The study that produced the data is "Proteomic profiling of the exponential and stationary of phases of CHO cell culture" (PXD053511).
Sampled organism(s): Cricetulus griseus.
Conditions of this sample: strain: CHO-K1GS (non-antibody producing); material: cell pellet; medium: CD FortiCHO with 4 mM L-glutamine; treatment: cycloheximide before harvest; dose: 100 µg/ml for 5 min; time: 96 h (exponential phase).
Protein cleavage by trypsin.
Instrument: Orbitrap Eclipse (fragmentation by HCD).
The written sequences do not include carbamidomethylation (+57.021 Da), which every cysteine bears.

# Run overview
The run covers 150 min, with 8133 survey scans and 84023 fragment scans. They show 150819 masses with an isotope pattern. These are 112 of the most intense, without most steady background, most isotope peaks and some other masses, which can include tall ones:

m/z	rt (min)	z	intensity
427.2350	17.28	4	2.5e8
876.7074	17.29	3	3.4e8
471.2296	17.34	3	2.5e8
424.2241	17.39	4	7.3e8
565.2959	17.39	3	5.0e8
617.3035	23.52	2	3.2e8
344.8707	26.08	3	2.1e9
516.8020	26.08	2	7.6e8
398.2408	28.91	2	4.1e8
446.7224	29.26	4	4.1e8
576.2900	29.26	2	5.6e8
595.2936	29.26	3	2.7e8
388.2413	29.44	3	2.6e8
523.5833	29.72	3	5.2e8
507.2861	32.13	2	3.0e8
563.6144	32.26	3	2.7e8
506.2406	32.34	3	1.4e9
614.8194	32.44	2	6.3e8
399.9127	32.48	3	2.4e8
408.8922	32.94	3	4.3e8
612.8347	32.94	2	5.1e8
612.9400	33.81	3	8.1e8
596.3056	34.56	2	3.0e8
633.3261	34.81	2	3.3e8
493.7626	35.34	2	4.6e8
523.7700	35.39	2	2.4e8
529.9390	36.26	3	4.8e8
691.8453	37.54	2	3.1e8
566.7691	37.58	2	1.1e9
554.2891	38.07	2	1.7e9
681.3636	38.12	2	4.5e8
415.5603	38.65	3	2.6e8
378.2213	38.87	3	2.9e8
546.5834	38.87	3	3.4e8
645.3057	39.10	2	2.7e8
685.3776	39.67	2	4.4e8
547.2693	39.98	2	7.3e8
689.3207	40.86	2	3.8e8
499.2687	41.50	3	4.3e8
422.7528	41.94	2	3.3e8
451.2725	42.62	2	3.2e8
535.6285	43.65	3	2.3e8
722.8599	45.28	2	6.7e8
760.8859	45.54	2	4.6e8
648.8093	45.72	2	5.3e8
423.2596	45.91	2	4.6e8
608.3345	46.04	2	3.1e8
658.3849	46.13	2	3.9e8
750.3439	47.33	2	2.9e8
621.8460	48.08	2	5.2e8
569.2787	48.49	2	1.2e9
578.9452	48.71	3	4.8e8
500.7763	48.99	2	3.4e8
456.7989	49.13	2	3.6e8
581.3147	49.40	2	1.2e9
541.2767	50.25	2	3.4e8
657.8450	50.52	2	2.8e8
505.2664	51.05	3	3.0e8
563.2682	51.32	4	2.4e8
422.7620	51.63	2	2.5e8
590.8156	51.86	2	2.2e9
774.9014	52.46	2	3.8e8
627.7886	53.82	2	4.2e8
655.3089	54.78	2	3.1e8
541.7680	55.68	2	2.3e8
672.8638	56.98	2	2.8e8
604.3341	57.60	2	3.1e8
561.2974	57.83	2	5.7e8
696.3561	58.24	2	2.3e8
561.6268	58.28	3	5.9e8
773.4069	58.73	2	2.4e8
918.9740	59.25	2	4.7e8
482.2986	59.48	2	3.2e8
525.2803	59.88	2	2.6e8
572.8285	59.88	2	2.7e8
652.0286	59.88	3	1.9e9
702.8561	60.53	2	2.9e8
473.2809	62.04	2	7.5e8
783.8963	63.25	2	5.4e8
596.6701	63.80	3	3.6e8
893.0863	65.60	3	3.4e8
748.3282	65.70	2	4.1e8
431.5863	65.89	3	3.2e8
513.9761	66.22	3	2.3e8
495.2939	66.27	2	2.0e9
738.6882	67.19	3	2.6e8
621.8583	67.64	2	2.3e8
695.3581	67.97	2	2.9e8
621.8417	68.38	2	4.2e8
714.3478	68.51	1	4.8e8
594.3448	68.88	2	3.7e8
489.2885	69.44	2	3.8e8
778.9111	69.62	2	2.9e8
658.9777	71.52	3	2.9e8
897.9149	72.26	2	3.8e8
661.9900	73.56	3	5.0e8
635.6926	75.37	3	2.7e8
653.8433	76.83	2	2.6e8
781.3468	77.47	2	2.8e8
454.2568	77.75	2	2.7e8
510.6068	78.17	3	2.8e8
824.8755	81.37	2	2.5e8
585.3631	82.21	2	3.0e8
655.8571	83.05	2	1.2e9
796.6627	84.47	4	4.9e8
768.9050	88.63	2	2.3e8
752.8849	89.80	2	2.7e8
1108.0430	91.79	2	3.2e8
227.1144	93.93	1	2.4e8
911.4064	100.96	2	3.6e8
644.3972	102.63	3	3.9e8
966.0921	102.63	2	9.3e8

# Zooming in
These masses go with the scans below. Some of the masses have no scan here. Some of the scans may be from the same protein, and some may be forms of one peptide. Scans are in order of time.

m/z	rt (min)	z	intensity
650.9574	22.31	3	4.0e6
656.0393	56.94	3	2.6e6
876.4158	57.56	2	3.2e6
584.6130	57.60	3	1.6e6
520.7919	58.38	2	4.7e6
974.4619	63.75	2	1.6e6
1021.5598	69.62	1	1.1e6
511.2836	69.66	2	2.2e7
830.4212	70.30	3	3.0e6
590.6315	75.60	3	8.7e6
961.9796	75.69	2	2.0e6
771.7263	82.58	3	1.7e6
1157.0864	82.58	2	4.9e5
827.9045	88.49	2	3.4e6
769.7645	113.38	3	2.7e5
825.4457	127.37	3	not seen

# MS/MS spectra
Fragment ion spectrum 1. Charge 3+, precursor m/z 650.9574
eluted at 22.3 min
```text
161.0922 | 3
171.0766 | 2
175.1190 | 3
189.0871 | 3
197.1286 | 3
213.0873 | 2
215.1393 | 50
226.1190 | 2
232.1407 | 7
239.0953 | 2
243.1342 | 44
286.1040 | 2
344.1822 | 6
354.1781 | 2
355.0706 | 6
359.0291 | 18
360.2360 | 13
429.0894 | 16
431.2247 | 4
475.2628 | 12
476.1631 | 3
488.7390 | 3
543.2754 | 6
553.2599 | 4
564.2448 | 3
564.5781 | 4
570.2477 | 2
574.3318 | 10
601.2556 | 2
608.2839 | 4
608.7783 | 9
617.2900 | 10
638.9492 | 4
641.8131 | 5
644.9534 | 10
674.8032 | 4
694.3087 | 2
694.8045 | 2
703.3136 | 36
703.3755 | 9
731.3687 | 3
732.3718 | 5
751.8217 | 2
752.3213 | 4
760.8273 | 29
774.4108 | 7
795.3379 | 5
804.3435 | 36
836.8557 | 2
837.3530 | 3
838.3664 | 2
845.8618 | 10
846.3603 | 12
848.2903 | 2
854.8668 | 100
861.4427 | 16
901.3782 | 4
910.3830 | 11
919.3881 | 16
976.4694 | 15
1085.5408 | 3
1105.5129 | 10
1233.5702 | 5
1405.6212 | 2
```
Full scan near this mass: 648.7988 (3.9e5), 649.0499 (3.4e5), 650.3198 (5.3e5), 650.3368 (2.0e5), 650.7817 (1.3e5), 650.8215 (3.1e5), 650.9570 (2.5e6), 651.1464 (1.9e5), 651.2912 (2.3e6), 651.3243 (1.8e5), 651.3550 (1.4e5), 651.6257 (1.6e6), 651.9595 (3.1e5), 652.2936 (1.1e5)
Proposed sequence: LETSDGDQEDSAEVDKGR (secure)
From: Transient receptor potential cation channel subfamily V member 2 (Trpv2, A0A8C2MCB2)
Peak annotations: 175.1190 (y1), 232.1407 (y2), 360.2360 (y3), 475.2628 (y4), 574.3318 (y5), 703.3755 (y6), 774.4108 (y7), 861.4427 (y8), 431.2247 (y8 2+), 976.4694 (y9), 488.7390 (y9 2+), 1105.5129 (y10), 553.2599 (y10 2+), 1233.5702 (y11), 617.2900 (y11 2+), 674.8032 (y12 2+), 1405.6212 (y13), 703.3136 (y13 2+), 760.8273 (y14 2+), 804.3435 (y15 2+), 854.8668 (y16 2+), 570.2477 (y16 3+), 919.3881 (y17 2+), 243.1342 (b2), 344.1822 (b3), 608.2839 (y11-H2O 2+), 608.7783 (y11-NH3 2+), 694.3087 (y13-H2O 2+), 694.8045 (y13-NH3 2+), 751.8217 (y14-H2O 2+), 752.3213 (y14-NH3 2+), 795.3379 (y15-H2O 2+), 845.8618 (y16-H2O 2+), 910.3830 (y17-H2O 2+), 215.1393 (a2), 644.9534 (precursor-H2O 3+), 161.0922 (int(TS-CO)), 171.0766 (int(TS-H2O)), 189.0871 (int(TS)), 846.3603 (y16-H2O 2+ 13C)

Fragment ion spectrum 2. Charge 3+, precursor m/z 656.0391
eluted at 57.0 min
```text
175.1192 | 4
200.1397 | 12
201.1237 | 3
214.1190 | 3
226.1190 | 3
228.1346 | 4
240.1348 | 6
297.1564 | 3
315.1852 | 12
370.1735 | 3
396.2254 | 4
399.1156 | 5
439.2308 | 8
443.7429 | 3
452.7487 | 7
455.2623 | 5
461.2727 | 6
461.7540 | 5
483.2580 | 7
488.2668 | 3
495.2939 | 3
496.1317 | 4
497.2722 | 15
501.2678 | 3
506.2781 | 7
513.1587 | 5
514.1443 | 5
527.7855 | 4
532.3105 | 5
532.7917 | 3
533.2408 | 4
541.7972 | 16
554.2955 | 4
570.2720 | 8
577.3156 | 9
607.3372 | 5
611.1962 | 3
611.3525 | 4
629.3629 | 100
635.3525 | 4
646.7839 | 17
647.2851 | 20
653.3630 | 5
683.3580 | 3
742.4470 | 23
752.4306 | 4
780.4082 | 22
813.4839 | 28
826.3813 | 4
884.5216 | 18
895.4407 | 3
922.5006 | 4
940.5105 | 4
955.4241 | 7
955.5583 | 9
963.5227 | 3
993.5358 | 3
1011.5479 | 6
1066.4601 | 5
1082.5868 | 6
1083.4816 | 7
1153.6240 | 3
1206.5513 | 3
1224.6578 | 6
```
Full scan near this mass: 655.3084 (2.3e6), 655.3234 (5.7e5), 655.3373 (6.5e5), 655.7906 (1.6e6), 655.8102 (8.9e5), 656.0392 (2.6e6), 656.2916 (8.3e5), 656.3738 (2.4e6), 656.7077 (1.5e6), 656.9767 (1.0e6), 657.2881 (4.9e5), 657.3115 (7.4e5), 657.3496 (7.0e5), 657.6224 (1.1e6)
Proposed sequence: EKPQAVVTSAAAALPAGSGIK (secure)
From: Craniofacial development protein 1 (I79_018423, G3I4P0)
Peak annotations: 461.2727 (y5), 532.3105 (y6), 629.3629 (y7), 315.1852 (y7 2+), 742.4470 (y8), 813.4839 (y9), 884.5216 (y10), 955.5583 (y11), 483.2580 (b4), 554.2955 (b5), 653.3630 (b6), 752.4306 (b7), 940.5105 (b9), 1011.5479 (b10), 506.2781 (b10 2+), 1082.5868 (b11), 541.7972 (b11 2+), 1153.6240 (b12), 577.3156 (b12 2+), 1224.6578 (b13), 611.3525 (y7-H2O), 240.1348 (b2-H2O), 635.3525 (b6-H2O), 922.5006 (b9-H2O), 461.7540 (b9-H2O 2+), 993.5358 (b10-H2O), 497.2722 (b10-H2O 2+), 532.7917 (b11-H2O 2+), 455.2623 (a4), 201.1237 (int(VT)), 214.1190 (int(AAA)), 226.1190 (int(PQ)), 297.1564 (int(PQA)), 370.1735 (int(PAGSG)), 396.2254 (int(PQAV)), 495.2939 (int(PQAVV))

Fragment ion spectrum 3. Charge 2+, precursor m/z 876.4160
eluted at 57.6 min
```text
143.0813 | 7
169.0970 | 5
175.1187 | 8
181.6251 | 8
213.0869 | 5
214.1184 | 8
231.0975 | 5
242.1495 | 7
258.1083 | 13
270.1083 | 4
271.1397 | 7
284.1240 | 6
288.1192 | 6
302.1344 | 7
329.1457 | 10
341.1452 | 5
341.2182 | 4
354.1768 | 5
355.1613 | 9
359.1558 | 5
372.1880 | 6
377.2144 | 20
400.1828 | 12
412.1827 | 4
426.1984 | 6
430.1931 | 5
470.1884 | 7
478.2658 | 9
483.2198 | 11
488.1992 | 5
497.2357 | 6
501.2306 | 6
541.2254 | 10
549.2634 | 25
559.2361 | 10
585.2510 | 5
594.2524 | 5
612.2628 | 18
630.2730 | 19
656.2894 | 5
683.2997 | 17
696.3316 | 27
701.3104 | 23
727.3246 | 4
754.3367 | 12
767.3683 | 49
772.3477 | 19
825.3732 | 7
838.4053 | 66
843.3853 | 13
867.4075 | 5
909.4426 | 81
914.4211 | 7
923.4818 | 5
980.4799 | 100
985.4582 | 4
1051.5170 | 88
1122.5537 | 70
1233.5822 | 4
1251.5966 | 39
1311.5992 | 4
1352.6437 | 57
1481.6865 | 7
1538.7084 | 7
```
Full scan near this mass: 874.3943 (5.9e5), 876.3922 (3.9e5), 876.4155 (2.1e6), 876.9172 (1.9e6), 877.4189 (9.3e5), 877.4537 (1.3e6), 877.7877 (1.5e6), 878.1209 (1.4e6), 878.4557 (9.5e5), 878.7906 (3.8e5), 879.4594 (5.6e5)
Proposed sequence: AAAGETEAAAAAAFGDTTR (secure)
From: Protein FAM177A1 (A0A8C2QEK8)
Peak annotations: 175.1187 (y1), 377.2144 (y3), 549.2634 (y5), 696.3316 (y6), 767.3683 (y7), 838.4053 (y8), 909.4426 (y9), 980.4799 (y10), 1051.5170 (y11), 1122.5537 (y12), 1251.5966 (y13), 1352.6437 (y14), 1481.6865 (y15), 1538.7084 (y16), 143.0813 (b2), 214.1184 (b3), 271.1397 (b4), 400.1828 (b5), 501.2306 (b6), 630.2730 (b7), 701.3104 (b8), 772.3477 (b9), 843.3853 (b10), 914.4211 (b11), 985.4582 (b12), 1233.5822 (y13-H2O), 483.2198 (b6-H2O), 612.2628 (b7-H2O), 683.2997 (b8-H2O), 754.3367 (b9-H2O), 825.3732 (b10-H2O), 372.1880 (a5), 867.4075 (precursor-H2O 2+), 213.0869 (int(ET-H2O)), 231.0975 (int(ET)), 258.1083 (int(AGE)), 270.1083 (int(GET-H2O)), 284.1240 (int(TEA-H2O)), 288.1192 (int(GET)), 302.1344 (int(TEA)), 329.1457 (int(AAGE)), 359.1558 (int(AGET))

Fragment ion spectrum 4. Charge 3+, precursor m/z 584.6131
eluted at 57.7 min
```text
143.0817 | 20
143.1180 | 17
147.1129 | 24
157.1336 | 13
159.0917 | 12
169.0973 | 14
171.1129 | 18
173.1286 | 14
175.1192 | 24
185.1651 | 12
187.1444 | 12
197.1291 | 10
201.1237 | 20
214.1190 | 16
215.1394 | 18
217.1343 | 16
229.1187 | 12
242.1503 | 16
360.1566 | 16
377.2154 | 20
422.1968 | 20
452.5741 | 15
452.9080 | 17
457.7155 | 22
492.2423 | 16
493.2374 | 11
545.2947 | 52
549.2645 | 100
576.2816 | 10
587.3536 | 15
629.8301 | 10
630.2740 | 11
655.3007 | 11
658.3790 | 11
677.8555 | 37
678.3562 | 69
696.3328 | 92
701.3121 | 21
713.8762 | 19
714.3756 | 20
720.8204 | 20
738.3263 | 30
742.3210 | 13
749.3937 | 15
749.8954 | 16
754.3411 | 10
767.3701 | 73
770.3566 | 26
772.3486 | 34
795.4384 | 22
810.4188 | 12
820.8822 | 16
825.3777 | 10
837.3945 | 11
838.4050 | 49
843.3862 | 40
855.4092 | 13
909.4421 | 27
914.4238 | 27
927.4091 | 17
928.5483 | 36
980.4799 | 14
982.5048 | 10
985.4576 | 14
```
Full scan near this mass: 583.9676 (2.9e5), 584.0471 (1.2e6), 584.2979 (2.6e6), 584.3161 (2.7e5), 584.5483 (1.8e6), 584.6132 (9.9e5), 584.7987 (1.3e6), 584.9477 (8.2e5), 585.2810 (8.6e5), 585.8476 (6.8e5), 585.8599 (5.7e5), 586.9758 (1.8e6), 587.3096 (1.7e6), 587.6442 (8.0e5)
The same neutral mass as scan 3, in a different charge state and at about the same time. Shared peaks include that scan's y1, y3, y5, y6, y7, y8, y9 and y10.
Proposed sequence: AAAGETEAAAAAAFGDTTR (secure)
From: Protein FAM177A1 (A0A8C2QEK8)
Peak annotations: 175.1192 (y1), 377.2154 (y3), 492.2423 (y4), 549.2645 (y5), 696.3328 (y6), 767.3701 (y7), 838.4050 (y8), 909.4421 (y9), 980.4799 (y10), 143.0817 (b2), 214.1190 (b3), 630.2740 (b7), 701.3121 (b8), 772.3486 (b9), 843.3862 (b10), 914.4238 (b11), 985.4576 (b12), 754.3411 (b9-H2O), 825.3777 (b10-H2O)
Likely also present: YKGGTCAVAAPFDTVHIPEATK, charge 4, m/z 584.05; its peaks: 147.1129 (y1), 545.2947 (y5), 658.3790 (y6), 738.3263 (b7), 795.4384 (y7), 837.3945 (b8)

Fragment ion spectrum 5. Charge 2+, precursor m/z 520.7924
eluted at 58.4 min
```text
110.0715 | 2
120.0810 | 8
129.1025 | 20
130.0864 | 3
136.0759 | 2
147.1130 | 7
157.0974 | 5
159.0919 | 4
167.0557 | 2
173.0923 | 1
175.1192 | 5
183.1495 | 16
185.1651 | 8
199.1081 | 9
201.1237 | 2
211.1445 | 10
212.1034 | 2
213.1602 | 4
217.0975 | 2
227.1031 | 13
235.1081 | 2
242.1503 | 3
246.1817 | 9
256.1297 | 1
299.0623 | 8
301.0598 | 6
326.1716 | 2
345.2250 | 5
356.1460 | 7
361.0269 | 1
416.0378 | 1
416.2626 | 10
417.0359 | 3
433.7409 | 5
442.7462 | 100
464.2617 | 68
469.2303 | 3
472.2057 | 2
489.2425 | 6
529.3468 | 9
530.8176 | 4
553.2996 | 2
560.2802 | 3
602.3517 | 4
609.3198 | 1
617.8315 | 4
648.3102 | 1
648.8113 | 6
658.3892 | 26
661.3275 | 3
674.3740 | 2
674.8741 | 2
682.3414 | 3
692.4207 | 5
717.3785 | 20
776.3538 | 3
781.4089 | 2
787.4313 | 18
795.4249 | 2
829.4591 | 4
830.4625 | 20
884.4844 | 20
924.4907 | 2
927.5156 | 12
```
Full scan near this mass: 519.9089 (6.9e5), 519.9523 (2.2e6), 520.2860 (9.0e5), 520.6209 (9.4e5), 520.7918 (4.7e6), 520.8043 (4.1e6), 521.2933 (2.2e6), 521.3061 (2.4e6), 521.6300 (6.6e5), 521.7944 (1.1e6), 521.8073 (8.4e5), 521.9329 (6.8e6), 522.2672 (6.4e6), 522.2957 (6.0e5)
Proposed sequence: GVPEELAGLR (secure)
From: Transient receptor potential cation channel subfamily V member 2 (Trpv2, A0A8C2MCB2)
Peak annotations: 175.1192 (y1), 345.2250 (y3), 416.2626 (y4), 529.3468 (y5), 658.3892 (y6), 787.4313 (y7), 884.4844 (y8), 442.7462 (y8 2+), 157.0974 (b2), 433.7409 (y8-H2O 2+), 129.1025 (a2), 199.1081 (int(PE-CO)), 227.1031 (int(PE)), 242.1503 (int(LAG)), 326.1716 (int(VPE)), 356.1460 (int(PEE)), 469.2303 (int(PEEL))
Likely also present: IKLQIWDTAGQER, charge 3, m/z 519.95; its peaks: 489.2425 (y4), 560.2802 (y5), 661.3275 (y6), 776.3538 (y7)

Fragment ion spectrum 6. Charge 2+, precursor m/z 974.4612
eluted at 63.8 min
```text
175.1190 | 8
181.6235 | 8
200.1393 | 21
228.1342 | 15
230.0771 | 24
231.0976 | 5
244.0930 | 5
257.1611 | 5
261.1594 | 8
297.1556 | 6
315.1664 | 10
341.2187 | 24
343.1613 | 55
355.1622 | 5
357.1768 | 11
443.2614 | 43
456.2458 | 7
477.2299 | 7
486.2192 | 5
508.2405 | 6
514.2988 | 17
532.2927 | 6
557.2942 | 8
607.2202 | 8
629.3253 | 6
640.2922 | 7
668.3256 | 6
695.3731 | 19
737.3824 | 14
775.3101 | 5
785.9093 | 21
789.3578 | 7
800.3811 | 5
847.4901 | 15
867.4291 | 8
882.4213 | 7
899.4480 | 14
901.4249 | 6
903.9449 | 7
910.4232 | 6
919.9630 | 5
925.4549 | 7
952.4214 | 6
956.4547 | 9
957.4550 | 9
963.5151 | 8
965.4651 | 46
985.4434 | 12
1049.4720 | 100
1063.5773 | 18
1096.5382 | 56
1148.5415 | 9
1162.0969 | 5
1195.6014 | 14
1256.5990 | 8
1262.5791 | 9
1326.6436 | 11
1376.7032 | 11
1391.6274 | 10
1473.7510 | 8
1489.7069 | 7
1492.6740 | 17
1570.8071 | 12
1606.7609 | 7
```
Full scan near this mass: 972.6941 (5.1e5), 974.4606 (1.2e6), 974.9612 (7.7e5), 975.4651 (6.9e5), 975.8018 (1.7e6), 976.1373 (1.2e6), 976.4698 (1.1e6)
Proposed sequence: NDLLTENVPYCDAPAQK (secure)
From: Complex III assembly factor LYRM7 (Lyrm7, A0A8C2M929)
Peak annotations: 443.2614 (y4), 514.2988 (y5), 629.3253 (y6), 789.3578 (y7), 952.4214 (y8), 1049.4720 (y9), 1148.5415 (y10), 1262.5791 (y11), 1391.6274 (y12), 1492.6740 (y13), 230.0771 (b2), 343.1613 (b3), 456.2458 (b4), 557.2942 (b5), 800.3811 (b7), 899.4480 (b8), 257.1611 (y2-H2O), 668.3256 (b6-H2O), 882.4213 (b8-NH3), 315.1664 (a3), 231.0976 (int(TE)), 244.0930 (int(EN)), 297.1556 (int(PAQ)), 355.1622 (int(DAPA)), 607.2202 (int(PYCDA))

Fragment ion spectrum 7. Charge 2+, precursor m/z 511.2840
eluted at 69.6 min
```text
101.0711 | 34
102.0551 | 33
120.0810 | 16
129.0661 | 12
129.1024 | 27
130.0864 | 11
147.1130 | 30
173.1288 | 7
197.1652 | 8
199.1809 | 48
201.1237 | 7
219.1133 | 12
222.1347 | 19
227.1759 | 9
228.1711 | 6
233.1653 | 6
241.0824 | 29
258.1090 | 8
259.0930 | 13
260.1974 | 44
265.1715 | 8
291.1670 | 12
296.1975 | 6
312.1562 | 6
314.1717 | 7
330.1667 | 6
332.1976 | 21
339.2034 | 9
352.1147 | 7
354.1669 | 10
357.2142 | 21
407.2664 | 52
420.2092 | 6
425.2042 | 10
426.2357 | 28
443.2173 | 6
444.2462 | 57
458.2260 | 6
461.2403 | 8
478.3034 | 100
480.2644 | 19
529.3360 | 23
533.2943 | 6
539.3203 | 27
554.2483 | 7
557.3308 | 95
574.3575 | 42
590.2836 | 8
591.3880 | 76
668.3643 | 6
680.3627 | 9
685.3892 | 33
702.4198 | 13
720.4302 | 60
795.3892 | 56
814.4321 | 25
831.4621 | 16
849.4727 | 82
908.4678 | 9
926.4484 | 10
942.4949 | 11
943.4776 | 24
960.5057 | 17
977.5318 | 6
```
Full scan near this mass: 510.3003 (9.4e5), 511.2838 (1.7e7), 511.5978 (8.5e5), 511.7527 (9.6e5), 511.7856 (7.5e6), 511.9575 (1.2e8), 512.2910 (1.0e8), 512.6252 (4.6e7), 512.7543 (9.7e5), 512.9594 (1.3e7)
Proposed sequence: LIDFLESGK (probable)
From: RNA helicase (Ddx17, G3IJD1)
Peak annotations: 147.1130 (y1), 291.1670 (y3), 420.2092 (y4), 533.2943 (y5), 680.3627 (y6), 795.3892 (y7), 908.4678 (y8), 227.1759 (b2), 129.1024 (y1-H2O), 130.0864 (y1-NH3), 199.1809 (a2), 102.0551 (immonium E), 120.0810 (immonium F)
Likely also present: KVESLQEEIAFLK, charge 3, m/z 511.96; its peaks: 228.1711 (b2), 260.1974 (y2), 357.2142 (b3), 407.2664 (y3), 444.2462 (b4), 478.3034 (y4), 557.3308 (b5), 591.3880 (y5), 685.3892 (b6), 720.4302 (y6), 814.4321 (b7), 849.4727 (y7), 943.4776 (b8), 977.5318 (y8)

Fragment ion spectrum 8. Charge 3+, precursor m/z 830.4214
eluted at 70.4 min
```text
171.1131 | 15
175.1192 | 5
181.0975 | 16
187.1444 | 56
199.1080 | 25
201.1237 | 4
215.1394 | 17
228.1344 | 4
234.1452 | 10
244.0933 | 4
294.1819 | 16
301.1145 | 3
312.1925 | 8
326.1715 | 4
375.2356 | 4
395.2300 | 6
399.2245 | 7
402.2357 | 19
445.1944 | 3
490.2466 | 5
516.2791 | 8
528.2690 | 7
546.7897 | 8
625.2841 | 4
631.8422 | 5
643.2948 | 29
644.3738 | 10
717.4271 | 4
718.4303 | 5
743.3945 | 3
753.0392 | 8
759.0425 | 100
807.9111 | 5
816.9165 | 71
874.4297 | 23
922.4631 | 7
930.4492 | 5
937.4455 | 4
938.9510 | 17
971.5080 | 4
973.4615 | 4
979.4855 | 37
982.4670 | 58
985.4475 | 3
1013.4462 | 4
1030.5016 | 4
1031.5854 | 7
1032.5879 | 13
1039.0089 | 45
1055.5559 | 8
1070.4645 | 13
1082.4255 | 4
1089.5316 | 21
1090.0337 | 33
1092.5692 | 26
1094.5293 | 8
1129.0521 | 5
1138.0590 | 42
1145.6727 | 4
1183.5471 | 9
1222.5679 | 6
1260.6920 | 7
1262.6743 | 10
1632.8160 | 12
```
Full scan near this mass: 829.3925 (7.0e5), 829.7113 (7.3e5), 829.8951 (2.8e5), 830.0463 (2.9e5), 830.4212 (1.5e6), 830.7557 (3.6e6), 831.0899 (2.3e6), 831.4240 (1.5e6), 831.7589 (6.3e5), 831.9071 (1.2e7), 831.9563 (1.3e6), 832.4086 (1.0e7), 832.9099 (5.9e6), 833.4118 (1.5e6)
Proposed sequence: TLPTLSEDPSGEGILGYDKNPASK (secure)
From: Transient receptor potential cation channel subfamily V member 2 (Trpv2, A0A8C2MCB2)
Peak annotations: 234.1452 (y2), 402.2357 (y4), 516.2791 (y5), 644.3738 (y6), 922.4631 (y8), 979.4855 (y9), 490.2466 (y9 2+), 1092.5692 (y10), 546.7897 (y10 2+), 1262.6743 (y12), 631.8422 (y12 2+), 1632.8160 (y16), 816.9165 (y16 2+), 874.4297 (y17 2+), 938.9510 (y18 2+), 982.4670 (y19 2+), 1039.0089 (y20 2+), 1089.5316 (y21 2+), 1138.0590 (y22 2+), 759.0425 (y22 3+), 215.1394 (b2), 312.1925 (b3), 807.9111 (y16-H2O 2+), 973.4615 (y19-H2O 2+), 1030.5016 (y20-NH3 2+), 1129.0521 (y22-H2O 2+), 294.1819 (b3-H2O), 395.2300 (b4-H2O), 187.1444 (a2), 171.1131 (int(GI)), 181.0975 (int(PT-H2O)), 199.1080 (int(PT)), 201.1237 (int(LS)), 244.0933 (int(GEG)), 399.2245 (int(PTLS)), 445.1944 (int(LSED)), 528.2690 (int(PTLSE)), 643.2948 (int(PTLSED)), 1090.0337 (y21 2+ 13C)

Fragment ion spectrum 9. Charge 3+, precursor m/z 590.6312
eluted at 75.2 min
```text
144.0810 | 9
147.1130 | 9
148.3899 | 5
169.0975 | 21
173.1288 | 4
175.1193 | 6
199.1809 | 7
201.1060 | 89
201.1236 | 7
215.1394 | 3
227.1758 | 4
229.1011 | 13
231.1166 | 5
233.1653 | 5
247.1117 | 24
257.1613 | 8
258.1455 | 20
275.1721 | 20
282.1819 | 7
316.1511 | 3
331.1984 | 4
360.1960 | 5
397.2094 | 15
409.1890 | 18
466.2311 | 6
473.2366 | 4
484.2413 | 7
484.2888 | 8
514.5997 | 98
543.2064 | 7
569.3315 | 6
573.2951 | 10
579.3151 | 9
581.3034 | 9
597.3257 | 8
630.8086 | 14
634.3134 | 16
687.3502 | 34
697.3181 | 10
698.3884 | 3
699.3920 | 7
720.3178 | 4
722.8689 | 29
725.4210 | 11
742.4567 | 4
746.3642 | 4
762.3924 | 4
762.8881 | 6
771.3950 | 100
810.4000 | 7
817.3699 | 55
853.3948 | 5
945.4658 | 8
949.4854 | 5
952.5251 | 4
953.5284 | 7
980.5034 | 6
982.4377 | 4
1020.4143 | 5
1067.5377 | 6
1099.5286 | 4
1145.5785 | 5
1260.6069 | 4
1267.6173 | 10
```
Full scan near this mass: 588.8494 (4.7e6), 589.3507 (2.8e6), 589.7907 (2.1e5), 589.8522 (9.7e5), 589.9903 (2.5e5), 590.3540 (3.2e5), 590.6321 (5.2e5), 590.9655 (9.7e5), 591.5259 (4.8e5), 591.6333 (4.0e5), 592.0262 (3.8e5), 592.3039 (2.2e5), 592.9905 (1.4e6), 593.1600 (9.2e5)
Proposed sequence: no peptide assigned

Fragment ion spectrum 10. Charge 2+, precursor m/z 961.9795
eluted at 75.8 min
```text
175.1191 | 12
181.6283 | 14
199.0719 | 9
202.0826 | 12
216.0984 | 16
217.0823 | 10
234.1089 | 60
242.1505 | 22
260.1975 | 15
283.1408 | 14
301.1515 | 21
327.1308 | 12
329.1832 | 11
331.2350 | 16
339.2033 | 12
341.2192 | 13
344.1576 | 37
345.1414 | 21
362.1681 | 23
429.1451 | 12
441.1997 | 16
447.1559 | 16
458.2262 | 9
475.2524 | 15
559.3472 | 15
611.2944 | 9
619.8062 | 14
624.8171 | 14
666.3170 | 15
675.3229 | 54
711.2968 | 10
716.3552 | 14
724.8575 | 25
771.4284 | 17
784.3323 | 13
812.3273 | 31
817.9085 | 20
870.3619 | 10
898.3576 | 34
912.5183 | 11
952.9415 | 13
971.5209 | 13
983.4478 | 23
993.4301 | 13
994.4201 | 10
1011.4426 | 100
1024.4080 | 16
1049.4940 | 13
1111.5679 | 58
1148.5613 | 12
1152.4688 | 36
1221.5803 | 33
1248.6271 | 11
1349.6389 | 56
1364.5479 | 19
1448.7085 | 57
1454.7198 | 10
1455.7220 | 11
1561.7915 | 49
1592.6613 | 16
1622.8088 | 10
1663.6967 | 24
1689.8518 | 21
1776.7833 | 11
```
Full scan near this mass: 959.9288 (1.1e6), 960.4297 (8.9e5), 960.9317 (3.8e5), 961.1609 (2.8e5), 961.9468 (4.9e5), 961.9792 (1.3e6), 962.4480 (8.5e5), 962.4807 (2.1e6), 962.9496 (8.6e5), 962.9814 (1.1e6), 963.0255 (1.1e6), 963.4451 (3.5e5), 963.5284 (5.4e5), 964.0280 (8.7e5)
Proposed sequence: NSVSEEDHLPLQVLQSQ (secure)
From: Transient receptor potential cation channel subfamily V member 2 (Trpv2, A0A8C2MCB2)
Peak annotations: 234.1089 (y2), 362.1681 (y3), 475.2524 (y4), 912.5183 (y8), 1622.8088 (y14), 202.0826 (b2), 301.1515 (b3), 898.3576 (b8), 1011.4426 (b9), 1221.5803 (b11), 611.2944 (b11 2+), 1349.6389 (b12), 675.3229 (b12 2+), 1448.7085 (b13), 724.8575 (b13 2+), 1561.7915 (b14), 1689.8518 (b15), 216.0984 (y2-H2O), 217.0823 (y2-NH3), 344.1576 (y3-H2O), 345.1414 (y3-NH3), 458.2262 (y4-NH3), 283.1408 (b3-H2O), 993.4301 (b9-H2O), 994.4201 (b9-NH3), 666.3170 (b12-H2O 2+), 870.3619 (a8), 983.4478 (a9), 242.1505 (int(LQ)), 329.1832 (int(LQS)), 339.2033 (int(PLQ)), 341.2192 (int(LQV))

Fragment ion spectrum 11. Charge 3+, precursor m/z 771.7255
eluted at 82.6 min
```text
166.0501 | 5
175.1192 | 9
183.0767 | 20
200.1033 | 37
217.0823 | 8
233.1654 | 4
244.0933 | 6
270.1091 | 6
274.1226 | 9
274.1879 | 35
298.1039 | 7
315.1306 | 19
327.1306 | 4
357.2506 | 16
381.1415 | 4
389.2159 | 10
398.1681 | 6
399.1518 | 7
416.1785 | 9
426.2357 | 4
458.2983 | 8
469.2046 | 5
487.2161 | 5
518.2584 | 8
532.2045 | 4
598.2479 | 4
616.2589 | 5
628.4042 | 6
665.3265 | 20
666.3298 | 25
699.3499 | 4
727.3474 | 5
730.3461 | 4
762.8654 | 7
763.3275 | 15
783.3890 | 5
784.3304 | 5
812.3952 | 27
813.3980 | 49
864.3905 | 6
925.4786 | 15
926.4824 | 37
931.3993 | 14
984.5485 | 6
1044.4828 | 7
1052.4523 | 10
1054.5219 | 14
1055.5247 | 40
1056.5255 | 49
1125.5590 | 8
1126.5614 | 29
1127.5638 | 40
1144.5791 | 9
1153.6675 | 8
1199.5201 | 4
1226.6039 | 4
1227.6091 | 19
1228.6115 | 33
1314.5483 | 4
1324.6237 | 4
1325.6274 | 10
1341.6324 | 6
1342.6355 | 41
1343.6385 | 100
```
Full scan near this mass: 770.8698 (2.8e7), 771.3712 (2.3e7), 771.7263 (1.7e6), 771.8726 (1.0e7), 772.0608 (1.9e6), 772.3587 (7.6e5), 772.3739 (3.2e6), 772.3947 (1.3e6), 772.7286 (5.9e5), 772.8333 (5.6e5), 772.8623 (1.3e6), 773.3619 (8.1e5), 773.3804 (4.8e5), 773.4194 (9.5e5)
Proposed sequence: LCPTVQLEDICNNQGLTPLK (probable)
From: Transient receptor potential cation channel subfamily V member 2 (Trpv2, A0A8C2MCB2)
Peak annotations: 357.2506 (y3), 458.2983 (y4), 628.4042 (y6), 984.5485 (y9), 1144.5791 (y10), 274.1226 (b2), 699.3499 (b6), 1126.5614 (y10-H2O), 1127.5638 (y10-NH3)
Likely also present: AQDTAELFFEDVR, charge 2, m/z 770.87; its peaks: 175.1192 (y1), 200.1033 (b2), 274.1879 (y2), 315.1306 (b3), 389.2159 (y3), 416.1785 (b4), 487.2161 (b5), 518.2584 (y4), 616.2589 (b6), 665.3265 (y5), 812.3952 (y6), 925.4786 (y7), 1054.5219 (y8), 1125.5590 (y9), 1226.6039 (y10), 1341.6324 (y11)

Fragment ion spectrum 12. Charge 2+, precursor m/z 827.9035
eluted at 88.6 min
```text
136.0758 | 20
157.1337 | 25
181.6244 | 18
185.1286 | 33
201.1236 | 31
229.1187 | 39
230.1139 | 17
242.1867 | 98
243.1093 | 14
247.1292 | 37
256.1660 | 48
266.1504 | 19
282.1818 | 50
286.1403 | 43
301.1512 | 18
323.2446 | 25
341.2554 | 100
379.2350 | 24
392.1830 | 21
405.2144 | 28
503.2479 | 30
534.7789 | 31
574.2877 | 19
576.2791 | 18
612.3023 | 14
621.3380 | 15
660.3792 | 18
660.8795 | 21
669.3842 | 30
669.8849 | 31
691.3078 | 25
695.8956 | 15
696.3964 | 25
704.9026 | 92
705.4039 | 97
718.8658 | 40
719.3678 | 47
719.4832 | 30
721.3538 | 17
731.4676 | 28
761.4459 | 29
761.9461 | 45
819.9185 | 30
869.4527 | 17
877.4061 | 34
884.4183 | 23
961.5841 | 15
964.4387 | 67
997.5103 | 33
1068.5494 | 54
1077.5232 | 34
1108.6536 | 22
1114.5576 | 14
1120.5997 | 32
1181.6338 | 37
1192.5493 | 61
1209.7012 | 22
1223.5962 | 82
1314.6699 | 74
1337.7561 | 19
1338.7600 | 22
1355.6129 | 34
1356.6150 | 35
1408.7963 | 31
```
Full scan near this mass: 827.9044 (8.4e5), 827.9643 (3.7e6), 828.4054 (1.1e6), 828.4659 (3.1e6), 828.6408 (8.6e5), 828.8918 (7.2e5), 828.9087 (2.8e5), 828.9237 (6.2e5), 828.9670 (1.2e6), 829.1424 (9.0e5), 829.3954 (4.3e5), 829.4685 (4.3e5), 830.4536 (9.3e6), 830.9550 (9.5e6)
Proposed sequence: VSLYDLSSVDNWEK (secure)
From: Transient receptor potential cation channel subfamily V member 2 (Trpv2, A0A8C2MCB2)
Peak annotations: 576.2791 (y4), 691.3078 (y5), 877.4061 (y7), 964.4387 (y8), 1077.5232 (y9), 1192.5493 (y10), 1355.6129 (y11), 282.1818 (b3-H2O), 136.0758 (immonium Y), 1356.6150 (y11 13C)

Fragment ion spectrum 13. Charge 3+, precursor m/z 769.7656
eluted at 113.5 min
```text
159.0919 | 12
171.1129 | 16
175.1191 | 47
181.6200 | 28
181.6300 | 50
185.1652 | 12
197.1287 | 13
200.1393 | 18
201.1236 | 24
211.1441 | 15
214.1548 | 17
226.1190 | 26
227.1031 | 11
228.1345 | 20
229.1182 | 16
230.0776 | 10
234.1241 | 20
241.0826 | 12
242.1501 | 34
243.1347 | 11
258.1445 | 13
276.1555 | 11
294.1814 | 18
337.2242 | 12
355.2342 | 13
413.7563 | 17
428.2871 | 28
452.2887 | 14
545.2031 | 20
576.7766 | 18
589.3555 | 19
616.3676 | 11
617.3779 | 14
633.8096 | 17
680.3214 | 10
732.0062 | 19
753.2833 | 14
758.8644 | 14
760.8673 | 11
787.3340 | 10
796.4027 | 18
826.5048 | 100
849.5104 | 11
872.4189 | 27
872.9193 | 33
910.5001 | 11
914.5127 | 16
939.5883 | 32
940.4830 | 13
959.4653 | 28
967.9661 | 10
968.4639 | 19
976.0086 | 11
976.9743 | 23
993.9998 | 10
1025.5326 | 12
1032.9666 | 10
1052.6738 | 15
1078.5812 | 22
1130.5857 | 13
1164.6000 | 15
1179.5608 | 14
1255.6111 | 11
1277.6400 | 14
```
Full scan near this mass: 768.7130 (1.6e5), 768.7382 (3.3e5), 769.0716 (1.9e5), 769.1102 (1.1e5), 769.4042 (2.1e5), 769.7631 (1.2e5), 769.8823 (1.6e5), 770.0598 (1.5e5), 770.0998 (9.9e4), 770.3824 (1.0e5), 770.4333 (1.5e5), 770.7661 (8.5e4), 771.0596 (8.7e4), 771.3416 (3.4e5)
Proposed sequence: AVLNLQDGVNACILPLLQIDK (probable)
From: Transient receptor potential cation channel subfamily V member 2 (Trpv2, A0A8C2MCB2)
Peak annotations: 616.3676 (y5), 826.5048 (y7), 413.7563 (y7 2+), 939.5883 (y8), 1052.6738 (y9), 171.1129 (b2), 910.5001 (b9), 1255.6111 (b12)
Likely also present: QIIPPGFCTNTNDFLSLLEK, charge 3, m/z 769.73; its peaks: 242.1501 (b2), 276.1555 (y2), 355.2342 (b3), 452.2887 (b4), 589.3555 (y5), 849.5104 (y7), 1078.5812 (y9)

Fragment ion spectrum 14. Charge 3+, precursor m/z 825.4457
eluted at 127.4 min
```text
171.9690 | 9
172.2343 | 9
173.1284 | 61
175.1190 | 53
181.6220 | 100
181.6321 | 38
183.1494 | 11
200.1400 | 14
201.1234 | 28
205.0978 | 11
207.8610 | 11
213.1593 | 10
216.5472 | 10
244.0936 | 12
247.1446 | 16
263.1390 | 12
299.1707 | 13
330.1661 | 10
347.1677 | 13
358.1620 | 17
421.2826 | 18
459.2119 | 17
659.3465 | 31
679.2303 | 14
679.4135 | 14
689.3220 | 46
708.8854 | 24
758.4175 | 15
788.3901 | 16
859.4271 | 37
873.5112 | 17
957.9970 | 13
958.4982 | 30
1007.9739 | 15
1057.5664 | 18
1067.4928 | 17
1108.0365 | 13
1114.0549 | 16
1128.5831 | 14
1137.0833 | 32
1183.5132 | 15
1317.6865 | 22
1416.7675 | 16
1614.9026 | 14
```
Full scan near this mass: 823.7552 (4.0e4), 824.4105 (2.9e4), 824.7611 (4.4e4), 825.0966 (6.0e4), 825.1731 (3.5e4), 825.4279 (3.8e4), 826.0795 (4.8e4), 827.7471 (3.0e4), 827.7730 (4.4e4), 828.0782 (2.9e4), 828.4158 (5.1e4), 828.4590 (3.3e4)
Proposed sequence: no confident match

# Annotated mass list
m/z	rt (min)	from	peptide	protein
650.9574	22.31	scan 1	LETSDGDQEDSAEVDKGR	Trpv2
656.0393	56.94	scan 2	EKPQAVVTSAAAALPAGSGIK	Craniofacial development protein 1 (G3I4P0)
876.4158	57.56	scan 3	AAAGETEAAAAAAFGDTTR	Protein FAM177A1 (A0A8C2QEK8)
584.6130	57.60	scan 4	AAAGETEAAAAAAFGDTTR	Protein FAM177A1 (A0A8C2QEK8)
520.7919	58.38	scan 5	GVPEELAGLR	Trpv2
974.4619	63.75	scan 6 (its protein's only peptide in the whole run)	NDLLTENVPYCDAPAQK	Lyrm7 (rests on one peptide)
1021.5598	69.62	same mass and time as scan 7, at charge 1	LIDFLESGK	Ddx17
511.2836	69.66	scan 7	LIDFLESGK	Ddx17
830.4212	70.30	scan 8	TLPTLSEDPSGEGILGYDKNPASK	Trpv2
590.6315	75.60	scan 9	unknown	-
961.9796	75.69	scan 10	NSVSEEDHLPLQVLQSQ	Trpv2
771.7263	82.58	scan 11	LCPTVQLEDICNNQGLTPLK	Trpv2
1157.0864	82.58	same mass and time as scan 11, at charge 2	LCPTVQLEDICNNQGLTPLK	Trpv2
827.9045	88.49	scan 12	VSLYDLSSVDNWEK	Trpv2
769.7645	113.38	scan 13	AVLNLQDGVNACILPLLQIDK	Trpv2
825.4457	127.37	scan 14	unknown	-

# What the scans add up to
- Scans 1, 5, 8, 10, 11, 12 and 13: 7 peptides of Transient receptor potential cation channel subfamily V member 2 (Trpv2, A0A8C2MCB2). These scans cover residues 12-29, 82-91, 119-139, 276-295, 335-348, 713-736 and 740-756 of its 756 residues.